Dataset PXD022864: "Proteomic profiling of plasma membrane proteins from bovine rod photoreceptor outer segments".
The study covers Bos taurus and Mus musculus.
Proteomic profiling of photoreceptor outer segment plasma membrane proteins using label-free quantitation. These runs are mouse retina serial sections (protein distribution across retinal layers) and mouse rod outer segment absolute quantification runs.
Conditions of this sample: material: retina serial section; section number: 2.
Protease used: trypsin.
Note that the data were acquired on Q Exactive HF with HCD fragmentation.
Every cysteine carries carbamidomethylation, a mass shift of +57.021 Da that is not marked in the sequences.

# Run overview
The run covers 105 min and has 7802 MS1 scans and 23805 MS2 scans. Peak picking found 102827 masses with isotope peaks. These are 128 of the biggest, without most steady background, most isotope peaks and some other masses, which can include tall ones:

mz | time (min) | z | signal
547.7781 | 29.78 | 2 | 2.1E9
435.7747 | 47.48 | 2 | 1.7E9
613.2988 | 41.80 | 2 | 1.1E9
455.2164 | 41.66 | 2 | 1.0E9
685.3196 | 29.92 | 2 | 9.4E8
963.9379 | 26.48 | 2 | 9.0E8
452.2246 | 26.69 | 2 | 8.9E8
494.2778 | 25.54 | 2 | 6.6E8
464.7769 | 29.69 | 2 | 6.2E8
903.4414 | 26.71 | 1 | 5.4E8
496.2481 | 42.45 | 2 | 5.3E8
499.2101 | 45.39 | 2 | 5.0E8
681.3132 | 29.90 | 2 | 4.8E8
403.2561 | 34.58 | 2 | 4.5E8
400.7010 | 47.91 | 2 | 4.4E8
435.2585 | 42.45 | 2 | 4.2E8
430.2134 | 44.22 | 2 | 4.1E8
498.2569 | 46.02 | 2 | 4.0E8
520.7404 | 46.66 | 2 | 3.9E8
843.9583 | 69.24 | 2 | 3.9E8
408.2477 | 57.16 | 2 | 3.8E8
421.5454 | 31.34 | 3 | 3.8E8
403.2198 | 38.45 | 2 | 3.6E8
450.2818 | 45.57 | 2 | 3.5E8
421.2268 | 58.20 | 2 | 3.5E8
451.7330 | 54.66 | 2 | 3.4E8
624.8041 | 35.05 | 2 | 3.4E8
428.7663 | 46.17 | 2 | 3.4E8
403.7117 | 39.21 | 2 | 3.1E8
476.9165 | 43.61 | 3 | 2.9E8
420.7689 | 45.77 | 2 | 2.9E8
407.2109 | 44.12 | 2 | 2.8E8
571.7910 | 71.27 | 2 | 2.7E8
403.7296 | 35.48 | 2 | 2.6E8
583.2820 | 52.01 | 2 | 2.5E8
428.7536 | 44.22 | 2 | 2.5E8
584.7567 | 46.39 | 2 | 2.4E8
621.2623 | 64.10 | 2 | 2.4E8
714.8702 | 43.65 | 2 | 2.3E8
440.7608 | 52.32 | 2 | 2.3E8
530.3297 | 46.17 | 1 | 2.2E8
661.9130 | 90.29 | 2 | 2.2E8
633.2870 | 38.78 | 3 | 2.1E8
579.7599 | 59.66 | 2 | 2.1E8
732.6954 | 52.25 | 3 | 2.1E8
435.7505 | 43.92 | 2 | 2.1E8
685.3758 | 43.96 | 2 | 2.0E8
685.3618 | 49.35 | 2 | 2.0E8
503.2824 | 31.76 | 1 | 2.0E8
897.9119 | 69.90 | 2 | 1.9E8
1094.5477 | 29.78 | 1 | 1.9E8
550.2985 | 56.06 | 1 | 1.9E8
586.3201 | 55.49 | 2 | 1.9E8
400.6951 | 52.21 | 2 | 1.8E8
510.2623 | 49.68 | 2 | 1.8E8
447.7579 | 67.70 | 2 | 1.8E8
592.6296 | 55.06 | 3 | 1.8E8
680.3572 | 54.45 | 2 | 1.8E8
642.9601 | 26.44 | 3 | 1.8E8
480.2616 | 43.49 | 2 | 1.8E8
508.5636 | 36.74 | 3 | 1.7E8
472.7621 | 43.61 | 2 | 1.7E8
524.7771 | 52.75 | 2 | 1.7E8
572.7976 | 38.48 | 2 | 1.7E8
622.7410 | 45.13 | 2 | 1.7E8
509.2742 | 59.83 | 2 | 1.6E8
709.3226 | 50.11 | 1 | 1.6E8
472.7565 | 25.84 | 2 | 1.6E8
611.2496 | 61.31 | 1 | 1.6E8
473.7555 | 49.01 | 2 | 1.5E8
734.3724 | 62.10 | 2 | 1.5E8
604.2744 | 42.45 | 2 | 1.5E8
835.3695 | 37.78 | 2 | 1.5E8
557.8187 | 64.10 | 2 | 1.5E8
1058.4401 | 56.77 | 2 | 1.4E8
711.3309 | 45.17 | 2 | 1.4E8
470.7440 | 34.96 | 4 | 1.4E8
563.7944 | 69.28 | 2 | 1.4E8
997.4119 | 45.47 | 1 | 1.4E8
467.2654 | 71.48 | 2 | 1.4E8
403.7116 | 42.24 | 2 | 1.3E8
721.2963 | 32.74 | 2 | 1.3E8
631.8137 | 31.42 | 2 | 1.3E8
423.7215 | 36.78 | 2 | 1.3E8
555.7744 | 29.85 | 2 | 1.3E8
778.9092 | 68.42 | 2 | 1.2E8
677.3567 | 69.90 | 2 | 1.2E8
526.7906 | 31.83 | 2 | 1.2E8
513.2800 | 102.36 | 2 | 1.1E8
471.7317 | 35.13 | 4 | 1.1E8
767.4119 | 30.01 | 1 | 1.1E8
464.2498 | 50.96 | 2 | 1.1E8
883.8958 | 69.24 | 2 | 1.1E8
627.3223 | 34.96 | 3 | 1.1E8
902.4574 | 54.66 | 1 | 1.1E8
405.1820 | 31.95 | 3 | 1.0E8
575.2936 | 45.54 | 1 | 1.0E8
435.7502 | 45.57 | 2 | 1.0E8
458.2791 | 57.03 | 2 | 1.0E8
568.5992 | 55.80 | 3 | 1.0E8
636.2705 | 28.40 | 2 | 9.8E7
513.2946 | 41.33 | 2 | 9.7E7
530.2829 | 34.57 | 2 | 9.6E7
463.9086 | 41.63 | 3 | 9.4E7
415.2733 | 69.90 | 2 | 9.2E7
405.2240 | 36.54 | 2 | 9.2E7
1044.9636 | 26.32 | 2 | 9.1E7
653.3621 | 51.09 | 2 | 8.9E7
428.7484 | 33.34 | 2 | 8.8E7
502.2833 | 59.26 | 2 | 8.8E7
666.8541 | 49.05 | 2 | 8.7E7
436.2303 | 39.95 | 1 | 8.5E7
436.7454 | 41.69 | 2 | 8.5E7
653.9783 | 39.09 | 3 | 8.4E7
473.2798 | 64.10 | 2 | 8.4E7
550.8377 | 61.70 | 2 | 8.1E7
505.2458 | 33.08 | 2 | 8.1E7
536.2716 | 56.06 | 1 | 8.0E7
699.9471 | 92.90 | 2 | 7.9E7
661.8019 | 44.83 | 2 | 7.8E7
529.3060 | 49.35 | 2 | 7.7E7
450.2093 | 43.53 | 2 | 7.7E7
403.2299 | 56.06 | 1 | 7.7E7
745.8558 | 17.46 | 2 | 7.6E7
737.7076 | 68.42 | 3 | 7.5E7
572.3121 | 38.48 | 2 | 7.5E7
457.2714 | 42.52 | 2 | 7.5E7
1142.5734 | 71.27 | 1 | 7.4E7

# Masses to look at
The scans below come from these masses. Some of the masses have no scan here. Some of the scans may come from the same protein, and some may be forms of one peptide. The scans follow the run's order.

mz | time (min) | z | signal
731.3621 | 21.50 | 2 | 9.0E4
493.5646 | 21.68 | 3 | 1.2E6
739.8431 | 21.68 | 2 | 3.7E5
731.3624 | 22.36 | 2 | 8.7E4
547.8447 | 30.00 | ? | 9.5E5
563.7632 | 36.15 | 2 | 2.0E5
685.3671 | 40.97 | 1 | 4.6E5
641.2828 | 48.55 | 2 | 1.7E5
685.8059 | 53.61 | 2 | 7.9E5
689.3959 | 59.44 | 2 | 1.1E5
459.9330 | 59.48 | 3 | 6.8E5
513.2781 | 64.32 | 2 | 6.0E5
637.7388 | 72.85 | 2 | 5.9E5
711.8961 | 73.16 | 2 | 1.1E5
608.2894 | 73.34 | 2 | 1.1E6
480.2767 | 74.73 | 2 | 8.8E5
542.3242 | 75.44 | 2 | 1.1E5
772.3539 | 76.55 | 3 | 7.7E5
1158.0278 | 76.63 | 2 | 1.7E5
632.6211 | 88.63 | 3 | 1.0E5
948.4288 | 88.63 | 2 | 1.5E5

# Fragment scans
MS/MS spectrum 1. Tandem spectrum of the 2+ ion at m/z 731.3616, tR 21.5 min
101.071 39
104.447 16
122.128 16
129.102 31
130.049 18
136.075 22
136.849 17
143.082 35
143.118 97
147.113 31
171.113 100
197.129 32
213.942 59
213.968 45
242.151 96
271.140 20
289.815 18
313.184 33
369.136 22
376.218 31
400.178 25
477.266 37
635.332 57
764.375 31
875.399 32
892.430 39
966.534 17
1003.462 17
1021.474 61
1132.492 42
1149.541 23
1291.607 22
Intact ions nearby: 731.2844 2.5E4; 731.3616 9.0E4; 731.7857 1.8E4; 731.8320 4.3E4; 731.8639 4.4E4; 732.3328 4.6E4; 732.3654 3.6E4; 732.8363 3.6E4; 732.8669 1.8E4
Top hit: AVAAQQ[Deamidated]QESATTQK
Probability correct: 98%
Interpreted peaks:
m/z 101.071: imm(Q)
m/z 129.102: y1-H2O
m/z 143.082: AA internal
m/z 143.118: a2
m/z 147.113: y1
m/z 171.113: b2
m/z 242.151: b3
m/z 271.140: AAQ internal
m/z 313.184: b4
m/z 376.218: y3
m/z 400.178: AAQQ[Deamidated] internal
m/z 477.266: y4
m/z 635.332: y6
m/z 764.375: y7
m/z 875.399: y8-NH3
m/z 892.430: y8
m/z 1003.462: y9-H2O
m/z 1021.474: y9
m/z 1132.492: y10-NH3
m/z 1149.541: y10
m/z 1291.607: y12

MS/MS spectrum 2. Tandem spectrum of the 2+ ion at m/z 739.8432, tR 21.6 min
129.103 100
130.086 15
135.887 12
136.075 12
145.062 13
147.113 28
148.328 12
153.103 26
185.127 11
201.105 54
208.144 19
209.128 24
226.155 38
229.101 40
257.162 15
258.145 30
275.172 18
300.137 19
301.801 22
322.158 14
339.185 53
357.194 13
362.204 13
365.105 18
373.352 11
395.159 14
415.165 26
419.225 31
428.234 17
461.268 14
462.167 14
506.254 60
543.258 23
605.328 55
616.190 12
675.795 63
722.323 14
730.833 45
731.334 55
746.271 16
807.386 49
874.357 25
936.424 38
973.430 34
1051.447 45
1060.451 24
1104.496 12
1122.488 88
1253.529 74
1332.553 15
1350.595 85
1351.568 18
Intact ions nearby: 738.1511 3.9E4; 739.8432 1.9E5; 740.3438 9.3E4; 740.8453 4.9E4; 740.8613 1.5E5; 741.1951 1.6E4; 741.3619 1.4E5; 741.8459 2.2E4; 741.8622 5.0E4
Top hit: KPMADESDVSGSQK
Probability correct: 99%
Interpreted peaks:
m/z 129.103: y1-H2O
m/z 130.086: y1-NH3
m/z 145.062: SG internal
m/z 147.113: y1
m/z 201.105: PM-CO internal
m/z 208.144: b2-H2O
m/z 209.128: b2-NH3
m/z 226.155: b2
m/z 229.101: PM internal
m/z 257.162: y2-H2O
m/z 258.145: y2-NH3
m/z 275.172: y2
m/z 300.137: PMA internal
m/z 339.185: b3-H2O
m/z 357.194: b3
m/z 362.204: y3
m/z 415.165: PMAD internal
m/z 419.225: y4
m/z 428.234: b4
m/z 506.254: y5
m/z 543.258: b5
m/z 605.328: y6
m/z 675.795: y13^2
m/z 730.833: precursor-H2O^2
m/z 731.334: precursor-NH3^2
m/z 807.386: y8
m/z 874.357: b8
m/z 936.424: y9
m/z 973.430: b9
m/z 1051.447: y10
m/z 1060.451: b10
m/z 1104.496: y11-H2O
m/z 1122.488: y11
m/z 1253.529: y12
m/z 1332.553: b13
m/z 1350.595: y13

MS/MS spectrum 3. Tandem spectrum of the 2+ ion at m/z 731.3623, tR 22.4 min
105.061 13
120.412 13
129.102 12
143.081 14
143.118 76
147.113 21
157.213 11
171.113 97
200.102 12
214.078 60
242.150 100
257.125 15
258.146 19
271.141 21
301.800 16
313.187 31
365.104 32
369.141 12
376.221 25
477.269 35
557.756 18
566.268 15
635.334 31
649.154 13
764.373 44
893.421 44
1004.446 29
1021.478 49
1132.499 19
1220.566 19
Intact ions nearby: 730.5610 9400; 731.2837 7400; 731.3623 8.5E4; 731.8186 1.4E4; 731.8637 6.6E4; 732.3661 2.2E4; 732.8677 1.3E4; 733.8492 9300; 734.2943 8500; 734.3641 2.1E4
Same precursor as scan 1. A modification may sit on another residue here, which would move the fragments between the two sites. Shared peaks include scan 1's b3, b4, y1, y3, y4, y6, y7 and y9.
Top hit: AVAAQQQ[Deamidated]ESATTQK
Probability correct: 99%
Interpreted peaks:
m/z 129.102: y1-H2O
m/z 143.081: AA internal
m/z 143.118: a2
m/z 147.113: y1
m/z 171.113: b2
m/z 200.102: AQ internal
m/z 242.150: b3
m/z 257.125: QQ internal
m/z 258.146: y2-NH3
m/z 271.141: AAQ internal
m/z 313.187: b4
m/z 376.221: y3
m/z 477.269: y4
m/z 566.268: y10-H2O^2
m/z 635.334: y6
m/z 764.373: y7
m/z 893.421: y8
m/z 1004.446: y9-NH3
m/z 1021.478: y9
m/z 1132.499: y10-NH3
m/z 1220.566: y11

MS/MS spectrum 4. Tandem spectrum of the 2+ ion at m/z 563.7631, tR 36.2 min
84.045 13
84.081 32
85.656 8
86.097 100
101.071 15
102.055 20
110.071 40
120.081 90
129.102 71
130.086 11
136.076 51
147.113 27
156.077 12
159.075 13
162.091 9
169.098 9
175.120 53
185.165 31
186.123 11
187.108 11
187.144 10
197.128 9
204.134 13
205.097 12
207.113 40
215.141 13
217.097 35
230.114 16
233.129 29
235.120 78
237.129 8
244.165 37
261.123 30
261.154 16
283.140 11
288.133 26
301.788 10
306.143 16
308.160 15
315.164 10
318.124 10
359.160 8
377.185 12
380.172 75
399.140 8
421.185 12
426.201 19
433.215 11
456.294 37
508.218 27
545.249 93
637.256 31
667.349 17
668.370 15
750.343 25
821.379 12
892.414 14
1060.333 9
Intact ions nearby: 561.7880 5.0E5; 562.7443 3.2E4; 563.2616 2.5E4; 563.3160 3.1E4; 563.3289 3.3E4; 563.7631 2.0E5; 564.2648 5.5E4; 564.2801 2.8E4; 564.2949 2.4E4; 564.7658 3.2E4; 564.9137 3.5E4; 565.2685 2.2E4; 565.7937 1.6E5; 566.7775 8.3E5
Top hit: FSAAIESCNK
Probability correct: 99%
Interpreted peaks:
m/z 84.045: imm(E-H2O)
m/z 84.081: imm(K-NH3)
m/z 86.097: imm(L/I)
m/z 102.055: imm(E)
m/z 120.081: imm(F)
m/z 129.102: y1-H2O
m/z 130.086: y1-NH3
m/z 147.113: y1
m/z 207.113: a2
m/z 217.097: b2-H2O
m/z 230.114: SAA internal
m/z 261.154: y2
m/z 288.133: b3-H2O
m/z 306.143: b3
m/z 377.185: b4
m/z 421.185: y3
m/z 508.218: y4
m/z 637.256: y5
m/z 750.343: y6
m/z 821.379: y7
m/z 892.414: y8

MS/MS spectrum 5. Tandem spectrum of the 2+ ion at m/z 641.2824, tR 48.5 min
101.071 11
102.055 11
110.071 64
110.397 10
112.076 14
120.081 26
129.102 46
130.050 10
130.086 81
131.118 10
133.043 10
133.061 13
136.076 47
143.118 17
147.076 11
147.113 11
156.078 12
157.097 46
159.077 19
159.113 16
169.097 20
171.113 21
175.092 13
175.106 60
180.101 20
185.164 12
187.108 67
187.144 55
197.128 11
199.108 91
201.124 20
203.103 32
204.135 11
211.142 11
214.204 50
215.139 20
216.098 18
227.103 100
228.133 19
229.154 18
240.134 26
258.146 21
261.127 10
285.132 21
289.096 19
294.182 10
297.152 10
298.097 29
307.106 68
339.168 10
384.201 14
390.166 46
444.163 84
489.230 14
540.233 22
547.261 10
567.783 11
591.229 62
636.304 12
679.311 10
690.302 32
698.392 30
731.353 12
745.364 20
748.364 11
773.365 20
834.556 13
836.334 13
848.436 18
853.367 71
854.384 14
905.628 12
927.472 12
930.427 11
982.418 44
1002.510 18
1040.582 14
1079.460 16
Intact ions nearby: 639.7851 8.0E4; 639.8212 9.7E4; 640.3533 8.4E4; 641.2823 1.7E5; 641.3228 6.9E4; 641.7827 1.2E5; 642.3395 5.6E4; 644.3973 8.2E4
Top hit: TTPEYVFHCQ
Probability correct: 99%
Interpreted peaks:
m/z 101.071: imm(Q)
m/z 102.055: imm(E)
m/z 110.071: imm(H)
m/z 120.081: imm(F)
m/z 130.050: y1-NH3
m/z 133.043: imm(C(cam))
m/z 136.076: imm(Y)
m/z 147.076: y1
m/z 175.106: a2
m/z 203.103: b2
m/z 289.096: y2-H2O
m/z 307.106: y2
m/z 384.201: VFH internal
m/z 390.166: PEY internal
m/z 444.163: y3
m/z 540.233: y8^2
m/z 547.261: YVFH internal
m/z 591.229: y4
m/z 636.304: PEYVF internal
m/z 690.302: y5
m/z 773.365: PEYVFH internal
m/z 836.334: y6-NH3
m/z 853.367: y6
m/z 982.418: y7
m/z 1079.460: y8

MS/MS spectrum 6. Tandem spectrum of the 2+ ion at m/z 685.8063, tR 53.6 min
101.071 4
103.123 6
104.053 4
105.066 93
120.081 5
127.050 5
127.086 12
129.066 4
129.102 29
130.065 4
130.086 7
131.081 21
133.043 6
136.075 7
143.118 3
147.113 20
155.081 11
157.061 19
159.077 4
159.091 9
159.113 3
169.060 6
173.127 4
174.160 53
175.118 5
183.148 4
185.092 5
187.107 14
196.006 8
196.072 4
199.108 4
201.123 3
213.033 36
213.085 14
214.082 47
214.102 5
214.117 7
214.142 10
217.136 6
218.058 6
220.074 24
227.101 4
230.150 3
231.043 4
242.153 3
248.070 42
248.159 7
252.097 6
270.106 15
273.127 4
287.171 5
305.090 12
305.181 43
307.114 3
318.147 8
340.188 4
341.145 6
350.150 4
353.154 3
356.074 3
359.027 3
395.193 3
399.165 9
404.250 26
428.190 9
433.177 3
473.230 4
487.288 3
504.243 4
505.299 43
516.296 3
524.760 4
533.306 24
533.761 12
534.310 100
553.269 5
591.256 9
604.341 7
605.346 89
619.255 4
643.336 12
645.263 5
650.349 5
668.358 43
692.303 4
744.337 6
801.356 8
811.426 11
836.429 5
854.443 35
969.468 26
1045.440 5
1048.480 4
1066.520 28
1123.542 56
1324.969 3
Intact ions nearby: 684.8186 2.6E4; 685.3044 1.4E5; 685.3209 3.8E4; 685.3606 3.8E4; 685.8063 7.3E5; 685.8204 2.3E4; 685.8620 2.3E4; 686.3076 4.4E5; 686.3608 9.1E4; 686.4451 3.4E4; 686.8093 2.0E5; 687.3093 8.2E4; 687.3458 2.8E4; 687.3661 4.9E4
Top hit: SCGPDWYTVGTK
Probability correct: 99%
Interpreted peaks:
m/z 129.102: y1-H2O
m/z 130.086: y1-NH3
m/z 133.043: imm(C(cam))
m/z 136.075: imm(Y)
m/z 147.113: y1
m/z 159.091: imm(W)
m/z 220.074: a2
m/z 230.150: y2-H2O
m/z 248.070: b2
m/z 248.159: y2
m/z 270.106: GPD internal
m/z 287.171: y3-H2O
m/z 305.090: b3
m/z 305.181: y3
m/z 399.165: PDW internal
m/z 404.250: y4
m/z 487.288: y5-H2O
m/z 505.299: y5
m/z 524.760: y9-H2O^2
m/z 533.761: y9^2
m/z 553.269: y10-H2O^2
m/z 650.349: y6-H2O
m/z 668.358: y6
m/z 836.429: y7-H2O
m/z 854.443: y7
m/z 969.468: y8
m/z 1066.520: y9
m/z 1123.542: y10

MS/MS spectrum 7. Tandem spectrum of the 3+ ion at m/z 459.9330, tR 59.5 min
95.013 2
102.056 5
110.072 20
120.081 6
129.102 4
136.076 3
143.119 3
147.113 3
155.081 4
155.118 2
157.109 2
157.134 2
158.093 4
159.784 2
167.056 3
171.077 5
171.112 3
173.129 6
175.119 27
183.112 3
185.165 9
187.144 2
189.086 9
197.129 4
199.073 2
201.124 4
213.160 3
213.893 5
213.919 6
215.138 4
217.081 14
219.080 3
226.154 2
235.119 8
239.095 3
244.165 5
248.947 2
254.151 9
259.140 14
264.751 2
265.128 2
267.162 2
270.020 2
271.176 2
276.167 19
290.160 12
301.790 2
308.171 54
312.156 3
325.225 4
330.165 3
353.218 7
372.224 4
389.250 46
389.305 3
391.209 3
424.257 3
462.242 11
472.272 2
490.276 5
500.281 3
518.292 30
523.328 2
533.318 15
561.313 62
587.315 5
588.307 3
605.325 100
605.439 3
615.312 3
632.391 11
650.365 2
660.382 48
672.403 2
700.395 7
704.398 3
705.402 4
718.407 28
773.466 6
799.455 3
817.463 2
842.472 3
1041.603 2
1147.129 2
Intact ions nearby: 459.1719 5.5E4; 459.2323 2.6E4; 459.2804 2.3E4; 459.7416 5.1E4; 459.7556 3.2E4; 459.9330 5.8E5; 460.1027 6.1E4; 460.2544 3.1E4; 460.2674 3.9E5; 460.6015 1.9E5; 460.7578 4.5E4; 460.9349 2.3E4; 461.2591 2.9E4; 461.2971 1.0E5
Top hit: AVHPGVVLSEITR
Probability correct: 99%
Interpreted peaks:
m/z 102.056: imm(E)
m/z 110.072: imm(H)
m/z 143.119: a2
m/z 155.081: PG internal
m/z 157.109: y1-H2O
m/z 158.093: y1-NH3
m/z 171.112: b2
m/z 173.129: LS-CO internal
m/z 175.119: y1
m/z 183.112: LS-H2O internal
m/z 185.165: VL-CO internal
m/z 187.144: IT-CO internal
m/z 189.086: SE-CO internal
m/z 197.129: IT-H2O internal
m/z 201.124: LS internal
m/z 213.160: VL internal
m/z 215.138: IT internal
m/z 217.081: SE internal
m/z 235.119: HP internal
m/z 254.151: PGV internal
m/z 259.140: y2-NH3
m/z 276.167: y2
m/z 290.160: b3-H2O
m/z 308.171: b3
m/z 312.156: LSE-H2O internal
m/z 330.165: LSE internal
m/z 353.218: PGVV internal
m/z 372.224: y3-NH3
m/z 389.250: y3
m/z 391.209: VHPG internal
m/z 462.242: b5
m/z 500.281: y4-H2O
m/z 518.292: y4
m/z 533.318: a6
m/z 561.313: b6
m/z 587.315: y5-H2O
m/z 605.325: y5
m/z 632.391: a7
m/z 660.382: b7
m/z 700.395: y6-H2O
m/z 718.407: y6
m/z 773.466: b8

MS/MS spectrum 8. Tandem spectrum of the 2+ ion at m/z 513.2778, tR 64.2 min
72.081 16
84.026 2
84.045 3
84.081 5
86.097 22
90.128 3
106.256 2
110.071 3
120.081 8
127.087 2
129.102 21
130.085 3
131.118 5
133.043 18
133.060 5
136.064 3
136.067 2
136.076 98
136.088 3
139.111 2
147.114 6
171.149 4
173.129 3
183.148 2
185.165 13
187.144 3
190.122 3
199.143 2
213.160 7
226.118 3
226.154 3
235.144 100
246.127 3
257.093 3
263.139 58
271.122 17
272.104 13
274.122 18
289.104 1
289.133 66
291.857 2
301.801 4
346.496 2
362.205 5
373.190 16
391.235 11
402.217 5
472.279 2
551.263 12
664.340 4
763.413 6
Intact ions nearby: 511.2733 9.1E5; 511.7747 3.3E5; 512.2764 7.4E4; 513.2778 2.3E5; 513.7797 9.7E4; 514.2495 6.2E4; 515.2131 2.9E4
Top hit: YVVICKPF
Probability correct: 95%
Interpreted peaks:
m/z 72.081: imm(V)
m/z 84.081: imm(K-NH3)
m/z 86.097: imm(L/I)
m/z 120.081: imm(F)
m/z 133.043: imm(C(cam))
m/z 136.076: imm(Y)
m/z 171.149: VV-CO internal
m/z 185.165: VI-CO internal
m/z 199.143: VV internal
m/z 213.160: VI internal
m/z 226.154: KP internal
m/z 235.144: a2
m/z 246.127: IC-CO internal
m/z 263.139: b2
m/z 274.122: IC internal
m/z 289.133: CK internal
m/z 362.205: b3
m/z 373.190: VIC internal
m/z 391.235: y3
m/z 402.217: ICK internal
m/z 551.263: y4
m/z 664.340: y5
m/z 763.413: b6

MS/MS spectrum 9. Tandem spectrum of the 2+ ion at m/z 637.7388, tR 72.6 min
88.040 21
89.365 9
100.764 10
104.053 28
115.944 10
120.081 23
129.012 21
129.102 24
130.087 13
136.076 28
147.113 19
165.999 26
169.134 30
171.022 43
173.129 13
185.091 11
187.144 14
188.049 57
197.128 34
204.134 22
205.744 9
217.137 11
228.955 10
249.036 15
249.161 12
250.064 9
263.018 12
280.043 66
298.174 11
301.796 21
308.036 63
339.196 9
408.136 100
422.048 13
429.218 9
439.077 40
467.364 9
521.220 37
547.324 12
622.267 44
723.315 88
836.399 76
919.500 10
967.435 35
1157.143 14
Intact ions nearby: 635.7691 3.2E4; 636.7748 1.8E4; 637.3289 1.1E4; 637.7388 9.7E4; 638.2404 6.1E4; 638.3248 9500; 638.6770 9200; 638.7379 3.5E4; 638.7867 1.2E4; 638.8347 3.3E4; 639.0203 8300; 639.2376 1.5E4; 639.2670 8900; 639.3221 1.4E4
Top hit: unidentified

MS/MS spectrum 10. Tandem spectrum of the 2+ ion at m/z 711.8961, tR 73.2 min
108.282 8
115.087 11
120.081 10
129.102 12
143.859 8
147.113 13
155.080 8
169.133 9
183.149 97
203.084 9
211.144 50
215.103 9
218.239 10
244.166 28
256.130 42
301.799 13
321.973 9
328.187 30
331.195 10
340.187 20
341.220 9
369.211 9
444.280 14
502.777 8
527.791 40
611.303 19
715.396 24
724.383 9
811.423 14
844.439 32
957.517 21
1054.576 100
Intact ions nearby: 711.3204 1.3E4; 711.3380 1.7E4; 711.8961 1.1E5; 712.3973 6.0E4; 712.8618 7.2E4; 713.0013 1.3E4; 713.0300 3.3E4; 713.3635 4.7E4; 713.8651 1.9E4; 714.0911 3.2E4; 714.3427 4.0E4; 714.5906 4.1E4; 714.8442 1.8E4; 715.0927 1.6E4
Top hit: SAPLPLEGVDISPK
Probability correct: 99%
Interpreted peaks:
m/z 129.102: y1-H2O
m/z 147.113: y1
m/z 183.149: PL-CO internal
m/z 211.144: PL internal
m/z 215.103: VD internal
m/z 244.166: y2
m/z 256.130: b3
m/z 328.187: VDI internal
m/z 331.195: y3
m/z 340.187: PLE internal
m/z 341.220: a4
m/z 369.211: b4
m/z 444.280: y4
m/z 527.791: y10^2
m/z 611.303: PLEGVD internal
m/z 715.396: y7
m/z 844.439: y8
m/z 957.517: y9
m/z 1054.576: y10

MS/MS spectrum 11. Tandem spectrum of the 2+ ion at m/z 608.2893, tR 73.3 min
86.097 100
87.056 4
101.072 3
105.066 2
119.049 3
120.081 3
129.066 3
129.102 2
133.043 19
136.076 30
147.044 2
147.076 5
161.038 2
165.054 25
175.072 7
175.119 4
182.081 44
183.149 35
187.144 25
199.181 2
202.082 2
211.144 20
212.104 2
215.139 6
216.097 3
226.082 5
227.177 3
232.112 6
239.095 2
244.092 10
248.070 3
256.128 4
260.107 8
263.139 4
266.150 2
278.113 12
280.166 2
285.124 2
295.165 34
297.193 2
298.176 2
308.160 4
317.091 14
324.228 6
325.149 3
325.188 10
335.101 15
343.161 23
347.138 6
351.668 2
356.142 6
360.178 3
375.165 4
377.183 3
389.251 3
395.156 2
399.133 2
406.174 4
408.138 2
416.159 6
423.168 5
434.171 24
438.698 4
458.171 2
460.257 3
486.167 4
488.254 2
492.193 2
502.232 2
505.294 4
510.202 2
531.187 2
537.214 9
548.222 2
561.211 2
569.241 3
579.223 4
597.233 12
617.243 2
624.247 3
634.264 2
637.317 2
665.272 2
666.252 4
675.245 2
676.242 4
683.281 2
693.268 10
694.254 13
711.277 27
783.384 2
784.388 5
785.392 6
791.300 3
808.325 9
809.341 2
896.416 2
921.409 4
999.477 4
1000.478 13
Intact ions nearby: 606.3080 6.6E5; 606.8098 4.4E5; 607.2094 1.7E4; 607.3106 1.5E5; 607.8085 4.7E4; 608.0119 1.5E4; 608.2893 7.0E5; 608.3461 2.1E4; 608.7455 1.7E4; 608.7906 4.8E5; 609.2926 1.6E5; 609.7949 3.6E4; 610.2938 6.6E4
Top hit: SSCVYNPIIY
Probability correct: 99%
Interpreted peaks:
m/z 86.097: imm(L/I)
m/z 87.056: imm(N)
m/z 133.043: imm(C(cam))
m/z 136.076: imm(Y)
m/z 147.076: a2
m/z 175.072: b2
m/z 182.081: y1
m/z 183.149: PI-CO internal
m/z 199.181: II-CO internal
m/z 211.144: PI internal
m/z 212.104: NP internal
m/z 227.177: II internal
m/z 232.112: CV-CO internal
m/z 248.070: SC internal
m/z 260.107: CV internal
m/z 263.139: VY internal
m/z 278.113: YN internal
m/z 295.165: y2
m/z 317.091: b3-H2O
m/z 324.228: PII internal
m/z 325.188: NPI internal
m/z 335.101: b3
m/z 347.138: SCV internal
m/z 375.165: YNP internal
m/z 377.183: VYN internal
m/z 406.174: a4
m/z 416.159: b4-H2O
m/z 423.168: CVY internal
m/z 434.171: b4
m/z 505.294: y4
m/z 510.202: SCVY internal
m/z 537.214: CVYN internal
m/z 569.241: a5
m/z 579.223: b5-H2O
m/z 597.233: b5
m/z 683.281: a6
m/z 693.268: b6-H2O
m/z 694.254: b6-NH3
m/z 711.277: b6
m/z 791.300: b7-NH3
m/z 808.325: b7
m/z 921.409: b8

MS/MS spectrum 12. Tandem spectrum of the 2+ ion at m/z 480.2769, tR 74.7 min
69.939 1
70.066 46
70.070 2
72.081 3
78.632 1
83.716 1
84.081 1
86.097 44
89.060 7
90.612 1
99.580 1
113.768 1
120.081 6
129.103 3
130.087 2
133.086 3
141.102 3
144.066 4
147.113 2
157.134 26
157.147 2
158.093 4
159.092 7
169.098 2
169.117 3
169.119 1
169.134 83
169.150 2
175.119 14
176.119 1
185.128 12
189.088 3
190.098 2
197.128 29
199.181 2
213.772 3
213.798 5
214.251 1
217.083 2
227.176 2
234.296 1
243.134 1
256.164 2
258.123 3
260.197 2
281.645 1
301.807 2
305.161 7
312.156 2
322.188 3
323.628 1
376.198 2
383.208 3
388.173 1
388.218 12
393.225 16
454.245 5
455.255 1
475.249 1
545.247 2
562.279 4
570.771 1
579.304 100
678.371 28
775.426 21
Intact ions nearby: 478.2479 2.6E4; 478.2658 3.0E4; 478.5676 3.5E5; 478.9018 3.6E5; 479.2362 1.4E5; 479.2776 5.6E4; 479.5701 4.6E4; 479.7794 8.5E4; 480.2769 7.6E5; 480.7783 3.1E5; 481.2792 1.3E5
Top hit: LAPVWAFR
Probability correct: 99%
Interpreted peaks:
m/z 70.066: imm(P)
m/z 72.081: imm(V)
m/z 86.097: imm(L/I)
m/z 120.081: imm(F)
m/z 141.102: AP-CO internal
m/z 157.134: a2
m/z 158.093: y1-NH3
m/z 159.092: imm(W)
m/z 169.098: AP internal
m/z 169.134: PV-CO internal
m/z 175.119: y1
m/z 185.128: b2
m/z 197.128: PV internal
m/z 258.123: WA internal
m/z 281.645: y4-NH3^2
m/z 305.161: y2-NH3
m/z 322.188: y2
m/z 376.198: y3-NH3
m/z 383.208: PVW internal
m/z 388.218: y6^2
m/z 393.225: y3
m/z 454.245: APVW internal
m/z 562.279: y4-NH3
m/z 579.304: y4
m/z 678.371: y5
m/z 775.426: y6

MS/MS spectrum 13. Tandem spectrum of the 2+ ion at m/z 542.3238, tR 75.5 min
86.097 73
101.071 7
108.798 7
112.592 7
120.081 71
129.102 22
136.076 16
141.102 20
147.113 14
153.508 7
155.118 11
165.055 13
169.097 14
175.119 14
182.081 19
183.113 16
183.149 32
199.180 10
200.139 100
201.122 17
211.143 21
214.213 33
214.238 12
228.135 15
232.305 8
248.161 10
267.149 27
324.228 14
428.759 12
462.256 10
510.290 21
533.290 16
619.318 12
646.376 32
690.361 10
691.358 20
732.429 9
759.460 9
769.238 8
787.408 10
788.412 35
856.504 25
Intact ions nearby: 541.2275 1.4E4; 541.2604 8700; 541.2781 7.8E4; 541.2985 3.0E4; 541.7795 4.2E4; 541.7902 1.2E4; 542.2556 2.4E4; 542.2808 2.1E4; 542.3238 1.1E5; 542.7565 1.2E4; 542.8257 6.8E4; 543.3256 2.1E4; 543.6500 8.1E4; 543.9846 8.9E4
Top hit: VQPLLISADK
Probability correct: 98%
Interpreted peaks:
m/z 86.097: imm(L/I)
m/z 101.071: imm(Q)
m/z 129.102: y1-H2O
m/z 147.113: y1
m/z 200.139: a2
m/z 228.135: b2
m/z 267.149: y5^2
m/z 324.228: PLL internal
m/z 428.759: y8^2
m/z 533.290: y5
m/z 646.376: y6
m/z 759.460: y7
m/z 856.504: y8

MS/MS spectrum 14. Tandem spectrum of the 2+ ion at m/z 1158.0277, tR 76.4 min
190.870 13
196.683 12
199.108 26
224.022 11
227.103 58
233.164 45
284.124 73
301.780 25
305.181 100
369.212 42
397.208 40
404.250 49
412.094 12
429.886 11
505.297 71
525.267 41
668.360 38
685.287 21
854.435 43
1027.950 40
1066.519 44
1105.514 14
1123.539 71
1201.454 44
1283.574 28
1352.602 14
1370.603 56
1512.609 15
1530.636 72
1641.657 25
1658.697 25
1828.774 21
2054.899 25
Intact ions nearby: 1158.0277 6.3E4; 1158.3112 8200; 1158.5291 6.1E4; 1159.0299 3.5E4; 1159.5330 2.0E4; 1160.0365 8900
Against scan 6, this peptide measures about 944.44 Da heavier. Recurring here: that scan's y3, y4, y5, y6, y7, y9 and y10.
Top hit: FIPEGLQCSCGPDWYTVGTK
Probability correct: 99%
Interpreted peaks:
m/z 199.108: PE-CO internal
m/z 227.103: PE internal
m/z 233.164: a2
m/z 284.124: PEG internal
m/z 305.181: y3
m/z 397.208: IPEG internal
m/z 404.250: y4
m/z 505.297: y5
m/z 525.267: PEGLQ internal
m/z 668.360: y6
m/z 854.435: y7
m/z 1027.950: y18^2
m/z 1066.519: y9
m/z 1123.539: y10
m/z 1283.574: y11
m/z 1352.602: y12-H2O
m/z 1370.603: y12
m/z 1530.636: y13
m/z 1641.657: y14-NH3
m/z 1658.697: y14
m/z 2054.899: y18

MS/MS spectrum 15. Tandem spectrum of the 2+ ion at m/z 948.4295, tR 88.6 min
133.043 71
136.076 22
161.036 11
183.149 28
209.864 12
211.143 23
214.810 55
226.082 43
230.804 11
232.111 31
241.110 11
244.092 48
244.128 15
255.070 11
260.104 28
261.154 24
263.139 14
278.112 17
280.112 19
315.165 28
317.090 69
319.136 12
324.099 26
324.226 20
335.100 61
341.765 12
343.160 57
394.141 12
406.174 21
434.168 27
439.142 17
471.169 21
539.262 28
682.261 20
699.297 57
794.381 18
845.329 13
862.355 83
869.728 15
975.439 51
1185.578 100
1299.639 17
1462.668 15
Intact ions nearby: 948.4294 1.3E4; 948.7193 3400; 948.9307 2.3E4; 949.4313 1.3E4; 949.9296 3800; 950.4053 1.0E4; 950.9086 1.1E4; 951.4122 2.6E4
Against scan 11, the neutral mass is about 680.28 Da heavier. Recurring here: scan 11's b3 and b4. Shifted by that mass: scan 11's y1 to 862.355 (y6 here), y2 to 975.439 (y7 here), y4 to 1185.578 (y9 here).
Top hit: SSCVYNPIIYCFMNK
Probability correct: 99%
Interpreted peaks:
m/z 133.043: imm(C(cam))
m/z 136.076: imm(Y)
m/z 183.149: PI-CO internal
m/z 211.143: PI internal
m/z 232.111: CV-CO internal
m/z 244.128: y2-NH3
m/z 260.104: CV internal
m/z 261.154: y2
m/z 263.139: VY internal
m/z 278.112: YN internal
m/z 317.090: b3-H2O
m/z 324.099: YC internal
m/z 324.226: PII internal
m/z 335.100: b3
m/z 406.174: a4
m/z 434.168: b4
m/z 439.142: CFM internal
m/z 471.169: YCF internal
m/z 539.262: y4
m/z 682.261: y5-NH3
m/z 699.297: y5
m/z 845.329: y6-NH3
m/z 862.355: y6
m/z 975.439: y7
m/z 1185.578: y9
m/z 1299.639: y10
m/z 1462.668: y11

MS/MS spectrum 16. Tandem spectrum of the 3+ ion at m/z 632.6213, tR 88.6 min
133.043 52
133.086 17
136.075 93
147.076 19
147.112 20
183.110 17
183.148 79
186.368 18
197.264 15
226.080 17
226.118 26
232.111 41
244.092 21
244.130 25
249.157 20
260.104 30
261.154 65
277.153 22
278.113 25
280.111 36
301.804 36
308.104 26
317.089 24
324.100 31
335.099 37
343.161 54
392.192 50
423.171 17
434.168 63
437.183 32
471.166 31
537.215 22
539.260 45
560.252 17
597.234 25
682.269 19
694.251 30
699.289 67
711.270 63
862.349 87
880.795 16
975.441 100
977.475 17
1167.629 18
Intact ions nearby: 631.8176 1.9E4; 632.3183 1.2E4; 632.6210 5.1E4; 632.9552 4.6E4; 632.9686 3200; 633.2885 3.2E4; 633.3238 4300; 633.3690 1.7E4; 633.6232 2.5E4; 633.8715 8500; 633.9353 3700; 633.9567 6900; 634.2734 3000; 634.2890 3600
The same neutral mass as scan 15, in a different charge state and at about the same time. Shared peaks include scan 15's b3, b4, y2, y4, y5, y6 and y7.
Top hit: SSCVYNPIIYCFMNK
Probability correct: 99%
Interpreted peaks:
m/z 133.043: imm(C(cam))
m/z 136.075: imm(Y)
m/z 147.076: a2
m/z 147.112: y1
m/z 232.111: CV-CO internal
m/z 244.130: y2-NH3
m/z 249.157: IY-CO internal
m/z 260.104: CV internal
m/z 261.154: y2
m/z 277.153: IY internal
m/z 278.113: YN internal
m/z 280.111: CF-CO internal
m/z 308.104: CF internal
m/z 317.089: b3-H2O
m/z 324.100: YC internal
m/z 335.099: b3
m/z 392.192: y3
m/z 423.171: y6-NH3^2
m/z 434.168: b4
m/z 437.183: IYC internal
m/z 471.166: YCF internal
m/z 539.260: y4
m/z 597.234: b5
m/z 682.269: y5-NH3
m/z 694.251: b6-NH3
m/z 699.289: y5
m/z 711.270: b6
m/z 862.349: y6
m/z 975.441: y7

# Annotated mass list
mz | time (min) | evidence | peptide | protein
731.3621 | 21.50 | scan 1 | AVAAQQ[Deamidated]QESATTQK | Opn1sw
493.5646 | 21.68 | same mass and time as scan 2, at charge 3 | KPMADESDVSGSQK | Opn1sw
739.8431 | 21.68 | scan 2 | KPMADESDVSGSQK | Opn1sw
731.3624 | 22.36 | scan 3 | AVAAQQQ[Deamidated]ESATTQK | Opn1sw
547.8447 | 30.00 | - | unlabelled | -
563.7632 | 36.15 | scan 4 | FSAAIESCNK | Fkbp4
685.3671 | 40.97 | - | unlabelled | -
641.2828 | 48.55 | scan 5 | TTPEYVFHCQ | Dync1i2 (or a close relative)
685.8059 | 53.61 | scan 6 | SCGPDWYTVGTK | Opn1sw
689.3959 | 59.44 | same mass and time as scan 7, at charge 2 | AVHPGVVLSEITR | Rdh12
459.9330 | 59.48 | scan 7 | AVHPGVVLSEITR | Rdh12
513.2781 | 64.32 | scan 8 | YVVICKPF | Opn1sw
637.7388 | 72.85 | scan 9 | unlabelled | -
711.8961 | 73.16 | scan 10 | SAPLPLEGVDISPK | Fkbp4
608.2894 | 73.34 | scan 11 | SSCVYNPIIY | Opn1sw
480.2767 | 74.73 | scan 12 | LAPVWAFR | Opn1sw
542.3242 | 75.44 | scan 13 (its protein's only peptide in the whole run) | VQPLLISADK | Phf21b (rests on one peptide)
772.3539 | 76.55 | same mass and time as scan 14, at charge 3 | FIPEGLQCSCGPDWYTVGTK | Opn1sw
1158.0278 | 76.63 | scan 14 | FIPEGLQCSCGPDWYTVGTK | Opn1sw
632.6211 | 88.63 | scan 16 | SSCVYNPIIYCFMNK | Opn1sw
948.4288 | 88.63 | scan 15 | SSCVYNPIIYCFMNK | Opn1sw

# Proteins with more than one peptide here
- Scans 1, 2, 3, 6, 8, 11, 12, 14, 15 and 16: 8 peptides of Short-wave-sensitive opsin 1 (Opn1sw, P51491). These scans cover residues 26-33, 131-138, 173-192, 227-240, 292-306 and 319-332 of its 346 residues.
- Scans 4 and 10: 2 peptides of Peptidyl-prolyl cis-trans isomerase FKBP4 (Fkbp4, P30416). These scans cover residues 15-28 and 335-344 of its 458 residues.